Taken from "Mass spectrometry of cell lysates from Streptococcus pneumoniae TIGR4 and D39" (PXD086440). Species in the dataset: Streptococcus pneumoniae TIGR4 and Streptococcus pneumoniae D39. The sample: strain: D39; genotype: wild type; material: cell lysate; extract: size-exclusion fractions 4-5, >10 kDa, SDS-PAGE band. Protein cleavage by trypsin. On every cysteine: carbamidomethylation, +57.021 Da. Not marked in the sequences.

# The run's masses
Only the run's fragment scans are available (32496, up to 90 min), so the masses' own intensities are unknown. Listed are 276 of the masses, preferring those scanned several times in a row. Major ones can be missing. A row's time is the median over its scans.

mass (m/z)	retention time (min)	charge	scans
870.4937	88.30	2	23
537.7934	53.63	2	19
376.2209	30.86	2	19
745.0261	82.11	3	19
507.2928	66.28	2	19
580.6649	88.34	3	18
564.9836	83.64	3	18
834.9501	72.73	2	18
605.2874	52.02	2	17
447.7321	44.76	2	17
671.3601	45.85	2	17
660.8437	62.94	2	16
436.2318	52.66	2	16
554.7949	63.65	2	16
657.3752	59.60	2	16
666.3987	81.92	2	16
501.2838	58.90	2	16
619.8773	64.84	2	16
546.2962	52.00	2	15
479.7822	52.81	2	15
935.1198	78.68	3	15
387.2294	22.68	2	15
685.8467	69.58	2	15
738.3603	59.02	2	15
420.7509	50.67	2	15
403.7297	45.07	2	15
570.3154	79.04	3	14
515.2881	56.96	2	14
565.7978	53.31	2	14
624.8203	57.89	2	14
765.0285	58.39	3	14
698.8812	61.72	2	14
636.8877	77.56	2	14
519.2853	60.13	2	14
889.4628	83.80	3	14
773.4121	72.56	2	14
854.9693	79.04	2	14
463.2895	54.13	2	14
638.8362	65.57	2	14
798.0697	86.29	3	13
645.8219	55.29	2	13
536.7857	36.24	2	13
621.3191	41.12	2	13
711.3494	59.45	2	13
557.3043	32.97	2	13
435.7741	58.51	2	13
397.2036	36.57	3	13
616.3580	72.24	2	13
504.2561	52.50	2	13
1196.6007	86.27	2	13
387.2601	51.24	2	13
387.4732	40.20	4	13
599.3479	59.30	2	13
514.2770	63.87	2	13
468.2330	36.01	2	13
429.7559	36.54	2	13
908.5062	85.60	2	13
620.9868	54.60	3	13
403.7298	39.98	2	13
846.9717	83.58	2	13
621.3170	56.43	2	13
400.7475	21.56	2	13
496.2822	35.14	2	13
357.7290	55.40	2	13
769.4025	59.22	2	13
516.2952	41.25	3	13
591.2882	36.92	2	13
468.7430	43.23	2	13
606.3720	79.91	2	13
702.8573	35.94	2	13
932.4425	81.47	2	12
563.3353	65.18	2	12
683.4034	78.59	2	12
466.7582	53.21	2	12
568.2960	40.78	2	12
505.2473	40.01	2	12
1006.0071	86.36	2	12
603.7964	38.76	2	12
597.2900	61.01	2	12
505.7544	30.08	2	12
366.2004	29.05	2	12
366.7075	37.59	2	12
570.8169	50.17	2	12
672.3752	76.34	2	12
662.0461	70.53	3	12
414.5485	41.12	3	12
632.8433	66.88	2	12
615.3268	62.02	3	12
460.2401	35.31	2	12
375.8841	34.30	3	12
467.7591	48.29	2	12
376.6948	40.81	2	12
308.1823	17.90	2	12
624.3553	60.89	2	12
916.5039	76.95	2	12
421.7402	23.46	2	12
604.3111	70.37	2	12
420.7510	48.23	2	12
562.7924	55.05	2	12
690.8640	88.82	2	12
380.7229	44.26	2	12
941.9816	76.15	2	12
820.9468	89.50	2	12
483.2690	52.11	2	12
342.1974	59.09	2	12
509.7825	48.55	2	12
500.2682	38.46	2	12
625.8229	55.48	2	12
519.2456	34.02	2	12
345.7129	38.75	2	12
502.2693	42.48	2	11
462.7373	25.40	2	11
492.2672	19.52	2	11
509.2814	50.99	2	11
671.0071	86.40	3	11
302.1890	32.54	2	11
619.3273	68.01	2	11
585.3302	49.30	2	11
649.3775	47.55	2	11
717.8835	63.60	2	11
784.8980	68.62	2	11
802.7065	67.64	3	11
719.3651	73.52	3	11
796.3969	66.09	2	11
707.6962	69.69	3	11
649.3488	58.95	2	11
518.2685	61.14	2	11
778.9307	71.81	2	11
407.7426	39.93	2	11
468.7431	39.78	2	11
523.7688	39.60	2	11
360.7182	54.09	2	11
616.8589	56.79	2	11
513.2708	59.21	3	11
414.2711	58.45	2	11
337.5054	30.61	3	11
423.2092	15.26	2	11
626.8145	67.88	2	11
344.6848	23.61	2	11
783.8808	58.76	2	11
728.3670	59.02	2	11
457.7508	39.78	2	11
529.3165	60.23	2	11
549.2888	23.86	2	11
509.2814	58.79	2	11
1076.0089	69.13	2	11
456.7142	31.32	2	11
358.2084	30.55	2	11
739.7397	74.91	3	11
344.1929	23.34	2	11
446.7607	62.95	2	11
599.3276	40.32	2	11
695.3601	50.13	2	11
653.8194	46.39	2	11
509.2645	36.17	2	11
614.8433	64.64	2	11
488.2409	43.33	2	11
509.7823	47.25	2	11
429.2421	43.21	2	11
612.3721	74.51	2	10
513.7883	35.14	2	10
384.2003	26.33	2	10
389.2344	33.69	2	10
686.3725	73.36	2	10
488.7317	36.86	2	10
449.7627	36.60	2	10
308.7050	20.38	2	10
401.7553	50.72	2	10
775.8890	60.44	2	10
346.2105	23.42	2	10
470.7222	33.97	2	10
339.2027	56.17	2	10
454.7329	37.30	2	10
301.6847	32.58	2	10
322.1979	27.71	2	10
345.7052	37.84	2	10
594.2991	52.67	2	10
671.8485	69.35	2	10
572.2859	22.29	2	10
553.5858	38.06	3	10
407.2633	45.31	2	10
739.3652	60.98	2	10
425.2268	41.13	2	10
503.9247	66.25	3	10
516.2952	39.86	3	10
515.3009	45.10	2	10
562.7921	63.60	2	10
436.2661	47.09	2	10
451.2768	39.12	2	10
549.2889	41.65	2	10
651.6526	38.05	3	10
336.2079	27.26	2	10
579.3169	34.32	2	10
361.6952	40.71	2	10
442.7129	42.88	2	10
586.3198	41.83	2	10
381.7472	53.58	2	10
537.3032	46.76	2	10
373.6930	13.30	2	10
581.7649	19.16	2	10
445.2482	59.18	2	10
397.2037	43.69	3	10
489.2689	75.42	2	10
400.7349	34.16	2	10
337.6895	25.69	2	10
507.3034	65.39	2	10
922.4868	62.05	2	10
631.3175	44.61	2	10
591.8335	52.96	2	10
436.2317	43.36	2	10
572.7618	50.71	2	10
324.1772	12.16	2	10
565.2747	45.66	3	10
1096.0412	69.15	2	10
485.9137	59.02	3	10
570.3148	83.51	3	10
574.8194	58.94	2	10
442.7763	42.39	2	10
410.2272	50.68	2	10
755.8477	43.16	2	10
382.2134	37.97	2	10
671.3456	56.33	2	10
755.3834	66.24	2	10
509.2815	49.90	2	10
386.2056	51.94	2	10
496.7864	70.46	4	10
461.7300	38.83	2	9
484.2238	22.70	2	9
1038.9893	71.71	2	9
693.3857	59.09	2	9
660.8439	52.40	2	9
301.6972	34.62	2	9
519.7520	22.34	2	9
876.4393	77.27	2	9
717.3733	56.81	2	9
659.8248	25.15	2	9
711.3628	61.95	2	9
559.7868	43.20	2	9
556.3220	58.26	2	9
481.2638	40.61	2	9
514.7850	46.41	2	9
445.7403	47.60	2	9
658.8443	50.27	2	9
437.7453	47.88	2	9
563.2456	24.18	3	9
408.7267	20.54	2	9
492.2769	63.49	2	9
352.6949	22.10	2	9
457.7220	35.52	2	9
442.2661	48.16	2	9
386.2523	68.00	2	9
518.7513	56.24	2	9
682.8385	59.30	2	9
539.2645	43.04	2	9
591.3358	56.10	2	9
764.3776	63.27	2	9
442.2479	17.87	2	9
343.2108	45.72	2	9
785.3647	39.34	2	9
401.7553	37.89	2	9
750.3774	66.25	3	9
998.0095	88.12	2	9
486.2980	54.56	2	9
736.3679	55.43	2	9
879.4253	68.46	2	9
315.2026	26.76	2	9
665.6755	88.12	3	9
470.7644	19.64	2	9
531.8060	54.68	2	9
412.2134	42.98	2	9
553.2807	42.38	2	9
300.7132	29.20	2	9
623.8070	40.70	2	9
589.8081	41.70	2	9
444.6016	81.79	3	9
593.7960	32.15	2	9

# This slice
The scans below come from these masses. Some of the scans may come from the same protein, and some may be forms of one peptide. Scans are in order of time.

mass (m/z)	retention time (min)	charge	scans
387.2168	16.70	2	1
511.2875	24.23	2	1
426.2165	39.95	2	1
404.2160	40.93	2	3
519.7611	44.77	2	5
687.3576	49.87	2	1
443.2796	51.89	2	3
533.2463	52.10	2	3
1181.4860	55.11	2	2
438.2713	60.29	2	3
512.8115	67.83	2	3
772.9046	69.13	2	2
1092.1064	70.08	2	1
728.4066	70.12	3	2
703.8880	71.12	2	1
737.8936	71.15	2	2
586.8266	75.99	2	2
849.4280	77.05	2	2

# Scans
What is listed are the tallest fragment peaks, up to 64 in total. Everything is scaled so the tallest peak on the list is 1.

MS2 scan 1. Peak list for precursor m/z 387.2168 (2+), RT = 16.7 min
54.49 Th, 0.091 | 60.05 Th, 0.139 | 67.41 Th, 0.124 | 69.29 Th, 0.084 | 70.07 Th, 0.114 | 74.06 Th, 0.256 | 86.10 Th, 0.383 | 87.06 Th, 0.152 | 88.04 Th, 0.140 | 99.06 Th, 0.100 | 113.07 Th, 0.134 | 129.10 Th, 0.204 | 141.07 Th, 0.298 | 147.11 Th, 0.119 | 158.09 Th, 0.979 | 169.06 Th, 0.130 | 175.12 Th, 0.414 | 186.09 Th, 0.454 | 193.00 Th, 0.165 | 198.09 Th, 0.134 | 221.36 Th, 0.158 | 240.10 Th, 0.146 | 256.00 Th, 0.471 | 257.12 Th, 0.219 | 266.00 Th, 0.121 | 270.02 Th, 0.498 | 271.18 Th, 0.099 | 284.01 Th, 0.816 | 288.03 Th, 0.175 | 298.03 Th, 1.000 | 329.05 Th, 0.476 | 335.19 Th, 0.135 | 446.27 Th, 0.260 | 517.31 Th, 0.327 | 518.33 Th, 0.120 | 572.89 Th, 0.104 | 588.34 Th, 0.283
Suggested sequence: NAAAGTLR [0.95]
Protein: DNA ligase (ligA, Q97QT2)
Assignments:
175.12,y1
446.27,y4
517.31,y5
588.34,y6
186.09,b2
257.12,b3
271.18,y2-NH3
169.06,b2-NH3
240.10,b3-NH3
87.06,a1
158.09,a2
74.06,Imm-T
86.10,Imm-L/I

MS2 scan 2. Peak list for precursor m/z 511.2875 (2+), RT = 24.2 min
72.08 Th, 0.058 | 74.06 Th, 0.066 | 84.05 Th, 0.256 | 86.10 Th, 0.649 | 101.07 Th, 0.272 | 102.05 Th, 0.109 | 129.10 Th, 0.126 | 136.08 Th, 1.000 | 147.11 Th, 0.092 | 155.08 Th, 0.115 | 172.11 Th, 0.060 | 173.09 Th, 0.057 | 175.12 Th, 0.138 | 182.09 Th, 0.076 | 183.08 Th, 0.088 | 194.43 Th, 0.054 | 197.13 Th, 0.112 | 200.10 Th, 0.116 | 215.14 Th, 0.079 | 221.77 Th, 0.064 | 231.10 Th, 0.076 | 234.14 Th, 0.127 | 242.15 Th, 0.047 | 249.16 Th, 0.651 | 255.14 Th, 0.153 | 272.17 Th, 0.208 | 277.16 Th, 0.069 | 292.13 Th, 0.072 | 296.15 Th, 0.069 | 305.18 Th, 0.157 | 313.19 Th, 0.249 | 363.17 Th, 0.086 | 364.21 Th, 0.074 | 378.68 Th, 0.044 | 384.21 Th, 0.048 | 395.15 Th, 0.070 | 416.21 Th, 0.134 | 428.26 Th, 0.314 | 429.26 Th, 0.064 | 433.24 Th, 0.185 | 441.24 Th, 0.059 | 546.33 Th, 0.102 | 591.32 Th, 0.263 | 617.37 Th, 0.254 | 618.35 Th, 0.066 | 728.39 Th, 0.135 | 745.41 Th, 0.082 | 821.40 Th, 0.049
Suggested sequence: LYQAIQASK [0.99]
Protein: DNA ligase (ligA, Q97QT2)
Assignments:
147.11,y1
234.14,y2
305.18,y3
433.24,y4
546.33,y5
617.37,y6
745.41,y7
277.16,b2
129.10,y1-H2O
416.21,y4-NH3
728.39,y7-NH3
364.21,y7-H2O++
249.16,a2
172.11,internal QA-CO
200.10,internal QA
242.15,internal IQ
292.13,internal YQ
313.19,internal QAI
363.17,internal YQA
441.24,internal QAIQ
86.10,Imm-L/I
101.07,Imm-Q
136.08,Imm-Y

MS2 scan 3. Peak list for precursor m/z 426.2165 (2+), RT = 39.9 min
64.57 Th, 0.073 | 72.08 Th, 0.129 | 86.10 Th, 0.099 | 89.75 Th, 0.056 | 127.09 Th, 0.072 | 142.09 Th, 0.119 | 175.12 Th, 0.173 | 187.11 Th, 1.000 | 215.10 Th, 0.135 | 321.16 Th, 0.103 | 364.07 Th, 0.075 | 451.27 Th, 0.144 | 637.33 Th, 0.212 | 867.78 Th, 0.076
Suggested sequence: DVADIYR [0.95]
Protein: DNA ligase (ligA, Q97QT2)
Assignments:
175.12,y1
451.27,y3
637.33,y5
215.10,b2
321.16,y2-NH3
187.11,a2
72.08,Imm-V
86.10,Imm-L/I

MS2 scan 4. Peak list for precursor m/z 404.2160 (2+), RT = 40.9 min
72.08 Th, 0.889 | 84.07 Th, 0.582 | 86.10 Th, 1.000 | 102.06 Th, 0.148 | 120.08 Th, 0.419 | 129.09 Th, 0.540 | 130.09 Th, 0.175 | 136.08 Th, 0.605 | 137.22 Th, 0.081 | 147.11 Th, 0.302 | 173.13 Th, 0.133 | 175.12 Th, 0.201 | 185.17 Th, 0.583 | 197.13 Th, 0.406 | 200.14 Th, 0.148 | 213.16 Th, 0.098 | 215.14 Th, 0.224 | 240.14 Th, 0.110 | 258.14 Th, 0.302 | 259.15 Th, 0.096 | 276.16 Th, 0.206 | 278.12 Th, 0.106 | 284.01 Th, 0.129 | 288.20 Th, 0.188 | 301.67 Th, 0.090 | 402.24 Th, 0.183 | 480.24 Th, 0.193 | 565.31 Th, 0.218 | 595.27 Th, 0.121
Suggested sequence: VLDGFEK [0.60]
Protein: DNA ligase (ligA, Q97QT2), if the peptide is right
Assignments:
147.11,y1
276.16,y2
480.24,y4
595.27,y5
213.16,b2
130.09,y1-NH3
258.14,y2-H2O
185.17,a2
72.08,Imm-V
86.10,Imm-L/I
102.06,Imm-E
120.08,Imm-F

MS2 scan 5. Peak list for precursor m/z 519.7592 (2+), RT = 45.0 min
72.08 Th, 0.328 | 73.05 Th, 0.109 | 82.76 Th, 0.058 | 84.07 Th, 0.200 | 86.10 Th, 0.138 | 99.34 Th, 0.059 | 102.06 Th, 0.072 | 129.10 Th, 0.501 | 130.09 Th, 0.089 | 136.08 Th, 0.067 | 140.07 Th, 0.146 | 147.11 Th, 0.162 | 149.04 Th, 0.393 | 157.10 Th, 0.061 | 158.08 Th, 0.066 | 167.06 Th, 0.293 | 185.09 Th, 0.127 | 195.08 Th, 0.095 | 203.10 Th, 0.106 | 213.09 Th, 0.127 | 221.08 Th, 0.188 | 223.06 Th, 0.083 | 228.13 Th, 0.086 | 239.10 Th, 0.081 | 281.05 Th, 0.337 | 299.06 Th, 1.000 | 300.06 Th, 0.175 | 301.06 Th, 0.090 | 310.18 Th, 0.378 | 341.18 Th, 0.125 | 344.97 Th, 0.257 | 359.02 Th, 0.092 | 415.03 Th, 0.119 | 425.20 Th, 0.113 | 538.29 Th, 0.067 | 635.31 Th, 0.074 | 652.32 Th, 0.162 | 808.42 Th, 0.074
Suggested sequence: ETGVNLDYK [0.99]
Protein: DNA ligase (ligA, Q97QT2)
Assignments:
147.11,y1
310.18,y2
425.20,y3
538.29,y4
652.32,y5
808.42,y7
129.10,y1-H2O
130.09,y1-NH3
635.31,y5-NH3
213.09,b2-H2O
102.06,a1
203.10,a2
72.08,Imm-V
86.10,Imm-L/I
136.08,Imm-Y

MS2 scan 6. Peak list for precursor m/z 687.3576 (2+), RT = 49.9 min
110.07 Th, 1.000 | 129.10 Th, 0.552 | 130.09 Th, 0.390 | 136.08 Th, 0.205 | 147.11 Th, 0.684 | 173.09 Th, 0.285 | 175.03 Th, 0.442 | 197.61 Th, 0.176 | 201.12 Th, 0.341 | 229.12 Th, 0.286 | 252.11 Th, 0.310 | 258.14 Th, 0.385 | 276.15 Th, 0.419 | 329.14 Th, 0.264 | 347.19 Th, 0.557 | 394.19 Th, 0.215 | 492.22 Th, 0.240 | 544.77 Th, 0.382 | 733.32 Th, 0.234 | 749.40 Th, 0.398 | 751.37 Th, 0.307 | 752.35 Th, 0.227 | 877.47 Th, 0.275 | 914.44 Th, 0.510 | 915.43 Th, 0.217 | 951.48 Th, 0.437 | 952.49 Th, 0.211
Suggested sequence: ATLHNVDYIAEK [0.99]
Protein: DNA ligase (ligA, Q97QT2)
Assignments:
147.11,y1
276.15,y2
347.19,y3
951.48,y8
544.77,y9++
173.09,b2
751.37,b7
914.44,b8
129.10,y1-H2O
130.09,y1-NH3
258.14,y2-H2O
252.11,internal HN
329.14,internal NVD
110.07,Imm-H
136.08,Imm-Y

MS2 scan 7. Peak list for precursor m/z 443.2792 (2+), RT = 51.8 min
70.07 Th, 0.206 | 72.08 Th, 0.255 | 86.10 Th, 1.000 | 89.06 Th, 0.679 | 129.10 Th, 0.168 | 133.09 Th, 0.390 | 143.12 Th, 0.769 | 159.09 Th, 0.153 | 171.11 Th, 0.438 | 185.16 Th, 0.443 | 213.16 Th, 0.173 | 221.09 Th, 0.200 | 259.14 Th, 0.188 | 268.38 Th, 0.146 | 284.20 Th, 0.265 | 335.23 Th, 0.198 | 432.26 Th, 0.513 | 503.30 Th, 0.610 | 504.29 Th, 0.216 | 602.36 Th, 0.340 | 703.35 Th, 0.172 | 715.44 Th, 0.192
Suggested sequence: GILVAGVTR [0.99]
Protein: DNA ligase (ligA, Q97QT2)
Assignments:
432.26,y4
503.30,y5
602.36,y6
715.44,y7
171.11,b2
284.20,b3
259.14,y2-NH3
143.12,a2
185.16,internal LV-CO
213.16,internal LV
72.08,Imm-V
86.10,Imm-L/I

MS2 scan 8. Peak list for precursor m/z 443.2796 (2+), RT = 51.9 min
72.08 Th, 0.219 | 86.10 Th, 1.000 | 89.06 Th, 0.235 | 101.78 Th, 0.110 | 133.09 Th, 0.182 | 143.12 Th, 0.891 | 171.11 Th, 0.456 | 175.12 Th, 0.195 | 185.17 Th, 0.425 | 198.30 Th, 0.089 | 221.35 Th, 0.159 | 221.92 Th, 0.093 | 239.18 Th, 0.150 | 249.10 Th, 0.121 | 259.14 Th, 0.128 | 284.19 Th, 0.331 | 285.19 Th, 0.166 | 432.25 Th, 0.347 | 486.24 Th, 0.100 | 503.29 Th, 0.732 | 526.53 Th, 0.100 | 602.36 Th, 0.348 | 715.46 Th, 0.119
The same precursor as scan 7 and at about the same time. Shared peaks include scan 7's b2, b3, y4, y5 and y6.
Suggested sequence: GILVAGVTR [0.98]
Protein: DNA ligase (ligA, Q97QT2)
Assignments:
175.12,y1
432.25,y4
503.29,y5
602.36,y6
171.11,b2
284.19,b3
259.14,y2-NH3
143.12,a2
72.08,Imm-V
86.10,Imm-L/I

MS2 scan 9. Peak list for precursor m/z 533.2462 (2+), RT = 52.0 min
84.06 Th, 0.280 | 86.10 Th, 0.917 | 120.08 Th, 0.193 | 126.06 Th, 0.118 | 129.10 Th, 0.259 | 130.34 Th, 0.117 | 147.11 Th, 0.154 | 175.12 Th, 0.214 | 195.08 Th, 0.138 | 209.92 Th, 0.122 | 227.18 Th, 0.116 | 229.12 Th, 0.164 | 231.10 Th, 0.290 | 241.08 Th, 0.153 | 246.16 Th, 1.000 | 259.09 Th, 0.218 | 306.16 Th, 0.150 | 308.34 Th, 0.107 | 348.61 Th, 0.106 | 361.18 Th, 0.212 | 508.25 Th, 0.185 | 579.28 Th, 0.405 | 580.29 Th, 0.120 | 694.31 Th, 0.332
Suggested sequence: EELDAFDAR [0.99]
Protein: DNA ligase (ligA, Q97QT2)
Assignments:
175.12,y1
246.16,y2
361.18,y3
508.25,y4
579.28,y5
694.31,y6
259.09,b2
241.08,b2-H2O
231.10,a2
86.10,Imm-L/I
120.08,Imm-F

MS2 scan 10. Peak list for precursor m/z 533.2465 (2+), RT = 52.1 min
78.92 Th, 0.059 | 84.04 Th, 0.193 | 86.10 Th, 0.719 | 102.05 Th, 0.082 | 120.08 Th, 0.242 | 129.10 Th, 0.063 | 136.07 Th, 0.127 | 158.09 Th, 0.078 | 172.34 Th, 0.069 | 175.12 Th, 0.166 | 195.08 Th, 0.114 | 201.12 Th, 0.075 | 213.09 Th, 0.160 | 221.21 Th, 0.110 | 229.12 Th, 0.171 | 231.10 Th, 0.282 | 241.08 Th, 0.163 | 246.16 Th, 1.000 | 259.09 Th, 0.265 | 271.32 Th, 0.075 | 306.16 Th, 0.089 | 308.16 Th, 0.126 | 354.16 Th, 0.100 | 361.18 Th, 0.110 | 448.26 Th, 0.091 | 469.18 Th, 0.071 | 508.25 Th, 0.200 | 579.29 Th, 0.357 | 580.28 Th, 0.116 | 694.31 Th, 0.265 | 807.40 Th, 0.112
Same precursor as scan 9 and at about the same time. Shared peaks include that scan's b2, y1, y2, y3, y4, y5 and y6.
Suggested sequence: EELDAFDAR [0.99]
Protein: DNA ligase (ligA, Q97QT2)
Assignments:
175.12,y1
246.16,y2
361.18,y3
508.25,y4
579.29,y5
694.31,y6
807.40,y7
259.09,b2
158.09,y1-NH3
241.08,b2-H2O
354.16,b3-H2O
102.05,a1
231.10,a2
201.12,internal LD-CO
229.12,internal LD
84.04,Imm-E-H2O
86.10,Imm-L/I
120.08,Imm-F

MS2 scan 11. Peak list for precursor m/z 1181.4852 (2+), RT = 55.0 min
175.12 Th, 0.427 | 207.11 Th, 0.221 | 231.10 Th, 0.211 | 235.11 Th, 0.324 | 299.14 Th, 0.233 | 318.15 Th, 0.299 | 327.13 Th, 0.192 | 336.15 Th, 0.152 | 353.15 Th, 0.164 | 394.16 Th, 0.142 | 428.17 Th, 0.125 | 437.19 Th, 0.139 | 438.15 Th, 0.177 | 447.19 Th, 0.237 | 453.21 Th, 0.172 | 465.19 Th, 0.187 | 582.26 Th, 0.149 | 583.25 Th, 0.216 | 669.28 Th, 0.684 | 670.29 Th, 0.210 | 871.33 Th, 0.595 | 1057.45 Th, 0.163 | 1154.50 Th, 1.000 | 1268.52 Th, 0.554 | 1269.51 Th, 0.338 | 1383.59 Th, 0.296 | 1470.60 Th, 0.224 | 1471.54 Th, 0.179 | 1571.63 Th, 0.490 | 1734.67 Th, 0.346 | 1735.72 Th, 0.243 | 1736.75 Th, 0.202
Suggested sequence: YATEYYTSDNPSVSDSEYDR [0.99]
Protein: DNA ligase (ligA, Q97QT2)
Assignments:
175.12,y1
453.21,y3
582.26,y4
669.28,y5
871.33,y7
1057.45,y9
1154.50,y10
1268.52,y11
1470.60,y13
1571.63,y14
235.11,b2
336.15,b3
465.19,b4
318.15,b3-H2O
447.19,b4-H2O
207.11,a2
231.10,internal TE
299.14,internal YY-CO
327.13,internal YY

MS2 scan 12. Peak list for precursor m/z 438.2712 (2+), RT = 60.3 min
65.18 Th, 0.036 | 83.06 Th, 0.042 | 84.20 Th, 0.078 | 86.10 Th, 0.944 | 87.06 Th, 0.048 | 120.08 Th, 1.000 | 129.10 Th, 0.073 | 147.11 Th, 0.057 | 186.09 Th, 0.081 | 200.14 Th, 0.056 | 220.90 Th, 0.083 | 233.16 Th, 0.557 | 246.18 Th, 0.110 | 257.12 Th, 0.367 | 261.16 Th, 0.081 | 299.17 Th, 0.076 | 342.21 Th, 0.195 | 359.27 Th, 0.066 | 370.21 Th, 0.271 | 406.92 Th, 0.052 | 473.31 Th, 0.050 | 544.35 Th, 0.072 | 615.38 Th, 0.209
Suggested sequence: LFAANLVK [0.99]
Protein: DNA ligase (ligA, Q97QT2)
Assignments:
147.11,y1
246.18,y2
359.27,y3
473.31,y4
544.35,y5
615.38,y6
261.16,b2
129.10,y1-H2O
233.16,a2
186.09,internal AN
257.12,internal AAN
299.17,internal ANL
370.21,internal AANL
86.10,Imm-L/I
87.06,Imm-N
120.08,Imm-F

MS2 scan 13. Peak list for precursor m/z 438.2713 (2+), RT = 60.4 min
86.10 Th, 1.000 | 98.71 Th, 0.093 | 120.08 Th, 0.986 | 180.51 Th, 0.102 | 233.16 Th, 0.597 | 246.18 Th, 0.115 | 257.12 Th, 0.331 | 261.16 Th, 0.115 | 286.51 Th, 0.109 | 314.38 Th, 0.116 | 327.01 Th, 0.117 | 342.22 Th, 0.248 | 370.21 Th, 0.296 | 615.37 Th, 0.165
Same precursor as scan 12 and at about the same time. The peaks in common include scan 12's b2, y2 and y6.
Suggested sequence: LFAANLVK [0.75]
Protein: DNA ligase (ligA, Q97QT2), if the peptide is right
Assignments:
246.18,y2
615.37,y6
261.16,b2
233.16,a2
257.12,internal AAN
370.21,internal AANL
86.10,Imm-L/I
120.08,Imm-F

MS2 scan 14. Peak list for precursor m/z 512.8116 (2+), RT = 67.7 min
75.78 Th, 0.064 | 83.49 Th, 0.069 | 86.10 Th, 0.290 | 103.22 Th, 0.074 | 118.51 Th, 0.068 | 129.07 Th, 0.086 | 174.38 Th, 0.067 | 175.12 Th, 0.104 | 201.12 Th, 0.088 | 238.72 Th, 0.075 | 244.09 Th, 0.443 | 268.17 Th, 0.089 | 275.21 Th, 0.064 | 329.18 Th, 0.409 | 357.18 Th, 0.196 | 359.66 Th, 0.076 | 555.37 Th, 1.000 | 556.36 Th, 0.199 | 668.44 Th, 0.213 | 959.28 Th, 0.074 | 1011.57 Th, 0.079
Suggested sequence: AGDIIPAVLR [0.99]
Protein: DNA ligase (ligA, Q97QT2)
Assignments:
175.12,y1
555.37,y5
668.44,y6
129.07,b2
244.09,b3
357.18,b4
329.18,a4
268.17,internal PAV
86.10,Imm-L/I

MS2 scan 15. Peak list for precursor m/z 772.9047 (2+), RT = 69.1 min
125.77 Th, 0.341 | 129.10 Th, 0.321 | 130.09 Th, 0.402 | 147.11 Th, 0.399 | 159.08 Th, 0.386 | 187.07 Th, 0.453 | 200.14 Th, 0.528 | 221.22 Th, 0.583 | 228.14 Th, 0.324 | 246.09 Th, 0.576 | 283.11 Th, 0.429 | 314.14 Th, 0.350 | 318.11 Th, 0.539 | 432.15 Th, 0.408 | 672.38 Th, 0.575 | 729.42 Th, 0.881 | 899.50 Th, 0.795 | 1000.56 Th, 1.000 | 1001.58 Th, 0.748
Suggested sequence: DAMNITGLGPSIVEK [0.99]
Protein: DNA ligase (ligA, Q97QT2)
Assignments:
147.11,y1
672.38,y6
729.42,y7
899.50,y9
1000.56,y10
187.07,b2
318.11,b3
432.15,b4
130.09,y1-NH3
159.08,a2

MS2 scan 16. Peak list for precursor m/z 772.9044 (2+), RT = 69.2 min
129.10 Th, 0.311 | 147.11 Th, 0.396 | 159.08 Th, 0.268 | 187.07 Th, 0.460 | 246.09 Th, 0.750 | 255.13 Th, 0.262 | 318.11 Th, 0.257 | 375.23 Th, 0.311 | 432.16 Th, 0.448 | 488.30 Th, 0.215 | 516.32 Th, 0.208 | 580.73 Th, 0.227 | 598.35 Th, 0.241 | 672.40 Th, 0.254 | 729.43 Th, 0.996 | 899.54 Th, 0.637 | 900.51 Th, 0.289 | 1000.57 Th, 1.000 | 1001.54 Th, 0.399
The same precursor as scan 15 and at about the same time. Shared peaks include that scan's b2, b3, b4, y1 and y10.
Suggested sequence: DAMNITGLGPSIVEK [0.99]
Protein: DNA ligase (ligA, Q97QT2)
Assignments:
147.11,y1
375.23,y3
488.30,y4
672.40,y6
1000.57,y10
187.07,b2
318.11,b3
432.16,b4
129.10,y1-H2O
159.08,a2
246.09,internal MN

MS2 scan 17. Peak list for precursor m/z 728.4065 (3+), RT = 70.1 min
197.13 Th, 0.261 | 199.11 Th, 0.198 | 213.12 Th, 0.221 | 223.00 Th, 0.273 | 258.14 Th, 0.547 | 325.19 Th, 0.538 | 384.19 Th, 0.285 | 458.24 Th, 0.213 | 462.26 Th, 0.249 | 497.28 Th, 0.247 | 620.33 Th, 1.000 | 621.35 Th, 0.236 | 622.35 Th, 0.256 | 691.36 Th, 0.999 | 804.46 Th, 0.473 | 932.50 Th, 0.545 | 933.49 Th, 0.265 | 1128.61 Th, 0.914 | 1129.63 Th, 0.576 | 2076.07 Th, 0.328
Suggested sequence: TGVVTPTANLTPVQLAGTTVSR [0.90]
Protein: DNA ligase (ligA, Q97QT2)
Assignments:
462.26,y4
620.33,y6
691.36,y7
804.46,y8
932.50,y9
258.14,b3
458.24,y9-NH3++
199.11,internal TP
325.19,internal PVQ

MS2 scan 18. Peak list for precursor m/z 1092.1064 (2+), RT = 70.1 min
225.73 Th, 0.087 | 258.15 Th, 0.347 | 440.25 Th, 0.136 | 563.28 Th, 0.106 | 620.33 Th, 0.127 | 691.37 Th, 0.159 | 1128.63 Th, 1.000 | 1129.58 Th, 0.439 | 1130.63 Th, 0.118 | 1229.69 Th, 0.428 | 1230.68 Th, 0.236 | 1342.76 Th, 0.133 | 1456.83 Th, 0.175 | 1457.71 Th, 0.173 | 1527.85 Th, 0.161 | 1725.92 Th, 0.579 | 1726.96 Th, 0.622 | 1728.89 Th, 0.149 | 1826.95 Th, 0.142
The same neutral mass as scan 17, at another charge and at about the same time. Shared peaks include scan 17's b3, y6 and y7.
Suggested sequence: TGVVTPTANLTPVQLAGTTVSR [0.90]
Protein: DNA ligase (ligA, Q97QT2)
Assignments:
620.33,y6
691.37,y7
1128.63,y11
1229.69,y12
1342.76,y13
1456.83,y14
1527.85,y15
1725.92,y17
258.15,b3
440.25,b5-H2O

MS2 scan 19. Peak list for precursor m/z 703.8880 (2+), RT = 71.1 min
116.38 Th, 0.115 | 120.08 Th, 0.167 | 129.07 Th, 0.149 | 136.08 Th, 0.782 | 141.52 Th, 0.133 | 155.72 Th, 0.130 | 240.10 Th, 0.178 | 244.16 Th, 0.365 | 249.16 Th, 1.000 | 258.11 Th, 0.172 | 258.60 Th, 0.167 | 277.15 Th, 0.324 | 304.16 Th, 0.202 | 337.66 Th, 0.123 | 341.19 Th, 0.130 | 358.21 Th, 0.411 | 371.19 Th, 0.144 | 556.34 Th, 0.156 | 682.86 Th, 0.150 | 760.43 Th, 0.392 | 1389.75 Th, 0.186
Suggested sequence: YLEQLGFVVNPK [0.90]
Protein: DNA ligase (ligA, Q97QT2)
Assignments:
244.16,y2
358.21,y3
556.34,y5
760.43,y7
277.15,b2
249.16,a2
304.16,internal GFV
371.19,internal LEQ
120.08,Imm-F
136.08,Imm-Y

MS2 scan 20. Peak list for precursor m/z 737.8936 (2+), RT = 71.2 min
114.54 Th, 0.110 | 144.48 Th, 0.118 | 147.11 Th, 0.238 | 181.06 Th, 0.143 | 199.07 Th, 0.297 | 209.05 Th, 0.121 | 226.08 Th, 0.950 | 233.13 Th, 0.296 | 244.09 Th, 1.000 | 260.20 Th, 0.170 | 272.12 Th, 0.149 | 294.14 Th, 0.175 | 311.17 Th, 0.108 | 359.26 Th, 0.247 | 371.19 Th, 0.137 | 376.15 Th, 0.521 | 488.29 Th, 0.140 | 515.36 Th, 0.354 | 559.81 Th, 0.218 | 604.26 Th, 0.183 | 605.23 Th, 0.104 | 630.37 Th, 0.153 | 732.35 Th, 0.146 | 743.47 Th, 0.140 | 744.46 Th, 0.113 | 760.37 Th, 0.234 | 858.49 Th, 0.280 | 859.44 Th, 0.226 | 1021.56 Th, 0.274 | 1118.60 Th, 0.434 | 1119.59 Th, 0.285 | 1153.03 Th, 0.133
Suggested sequence: ENLPYDIDGVVIK [0.99]
Protein: DNA ligase (ligA, Q97QT2)
Assignments:
147.11,y1
260.20,y2
359.26,y3
515.36,y5
630.37,y6
743.47,y7
858.49,y8
1021.56,y9
1118.60,y10
559.81,y10++
244.09,b2
226.08,b2-H2O
371.19,internal DGVV
604.26,internal PYDID

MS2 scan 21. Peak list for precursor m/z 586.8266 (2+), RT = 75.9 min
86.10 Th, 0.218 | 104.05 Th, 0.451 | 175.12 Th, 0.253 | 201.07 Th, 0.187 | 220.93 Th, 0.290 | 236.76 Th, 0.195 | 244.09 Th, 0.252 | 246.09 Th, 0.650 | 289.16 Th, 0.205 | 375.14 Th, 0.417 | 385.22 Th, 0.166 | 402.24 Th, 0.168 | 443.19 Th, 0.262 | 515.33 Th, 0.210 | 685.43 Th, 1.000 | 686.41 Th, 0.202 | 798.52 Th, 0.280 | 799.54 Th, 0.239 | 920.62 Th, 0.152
Suggested sequence: MNELVALLNR [0.99]
Protein: DNA ligase (ligA, Q97QT2)
Assignments:
175.12,y1
289.16,y2
402.24,y3
515.33,y4
685.43,y6
798.52,y7
246.09,b2
375.14,b3
385.22,y3-NH3
244.09,internal NE
86.10,Imm-L/I
104.05,Imm-M

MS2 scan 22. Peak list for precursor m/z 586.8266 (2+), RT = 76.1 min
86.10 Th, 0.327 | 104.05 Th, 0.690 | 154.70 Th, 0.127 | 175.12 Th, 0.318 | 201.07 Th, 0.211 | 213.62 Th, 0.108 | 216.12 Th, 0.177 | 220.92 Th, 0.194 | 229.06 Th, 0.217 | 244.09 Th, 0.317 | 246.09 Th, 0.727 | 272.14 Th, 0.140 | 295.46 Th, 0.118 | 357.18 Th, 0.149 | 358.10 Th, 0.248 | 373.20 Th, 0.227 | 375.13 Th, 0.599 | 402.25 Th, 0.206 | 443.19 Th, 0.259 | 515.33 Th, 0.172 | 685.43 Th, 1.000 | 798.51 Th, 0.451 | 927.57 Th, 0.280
The same precursor as scan 21 and at about the same time. Recurring here: scan 21's b2, b3, y1, y3, y4, y6 and y7.
Suggested sequence: MNELVALLNR [0.99]
Protein: DNA ligase (ligA, Q97QT2)
Assignments:
175.12,y1
402.25,y3
515.33,y4
685.43,y6
798.51,y7
927.57,y8
246.09,b2
375.13,b3
272.14,y2-NH3
229.06,b2-NH3
358.10,b3-NH3
244.09,internal NE
357.18,internal NEL
86.10,Imm-L/I
104.05,Imm-M

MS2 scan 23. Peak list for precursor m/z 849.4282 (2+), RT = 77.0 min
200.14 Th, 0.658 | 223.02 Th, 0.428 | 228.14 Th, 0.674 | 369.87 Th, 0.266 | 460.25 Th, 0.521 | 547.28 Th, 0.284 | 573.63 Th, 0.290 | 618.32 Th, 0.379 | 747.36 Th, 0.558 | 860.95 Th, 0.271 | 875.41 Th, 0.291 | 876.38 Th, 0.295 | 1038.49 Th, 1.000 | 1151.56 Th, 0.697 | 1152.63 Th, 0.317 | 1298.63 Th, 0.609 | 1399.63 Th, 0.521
Suggested sequence: NLATFLYQEASPSTR [0.99]
Protein: DNA ligase (ligA, Q97QT2)
Assignments:
460.25,y4
618.32,y6
747.36,y7
875.41,y8
1038.49,y9
1298.63,y11
228.14,b2
547.28,b5
1151.56,b10
200.14,a2

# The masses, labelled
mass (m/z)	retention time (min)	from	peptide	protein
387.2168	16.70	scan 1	NAAAGTLR	ligA
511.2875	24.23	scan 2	LYQAIQASK	ligA
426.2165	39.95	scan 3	DVADIYR	ligA
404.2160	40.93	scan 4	VLDGFEK (uncertain)	ligA, if the peptide is right
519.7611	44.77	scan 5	ETGVNLDYK	ligA
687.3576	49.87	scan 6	ATLHNVDYIAEK	ligA
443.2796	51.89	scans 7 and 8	GILVAGVTR	ligA
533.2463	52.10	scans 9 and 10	EELDAFDAR	ligA
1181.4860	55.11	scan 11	YATEYYTSDNPSVSDSEYDR	ligA
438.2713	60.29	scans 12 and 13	LFAANLVK	ligA
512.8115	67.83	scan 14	AGDIIPAVLR	ligA
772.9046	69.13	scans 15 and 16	DAMNITGLGPSIVEK	ligA
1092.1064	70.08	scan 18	TGVVTPTANLTPVQLAGTTVSR	ligA
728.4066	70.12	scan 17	TGVVTPTANLTPVQLAGTTVSR	ligA
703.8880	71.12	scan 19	YLEQLGFVVNPK	ligA
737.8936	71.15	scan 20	ENLPYDIDGVVIK	ligA
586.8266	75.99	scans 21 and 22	MNELVALLNR	ligA
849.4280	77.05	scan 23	NLATFLYQEASPSTR	ligA

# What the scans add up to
- Scans 1, 2, 3, 5, 6, 7, 8, 9, 10, 11, 12, 14, 15, 16, 17, 18, 19, 20, 21, 22 and 23: 16 peptides of DNA ligase (ligA, Q97QT2). These scans cover residues 5-34, 86-94, 122-130, 192-199, 210-224, 233-244, 266-278, 322-355, 368-377, 433-462, 482-490 and 564-572 of its 652 residues. Scans 4 and 13 may belong here too.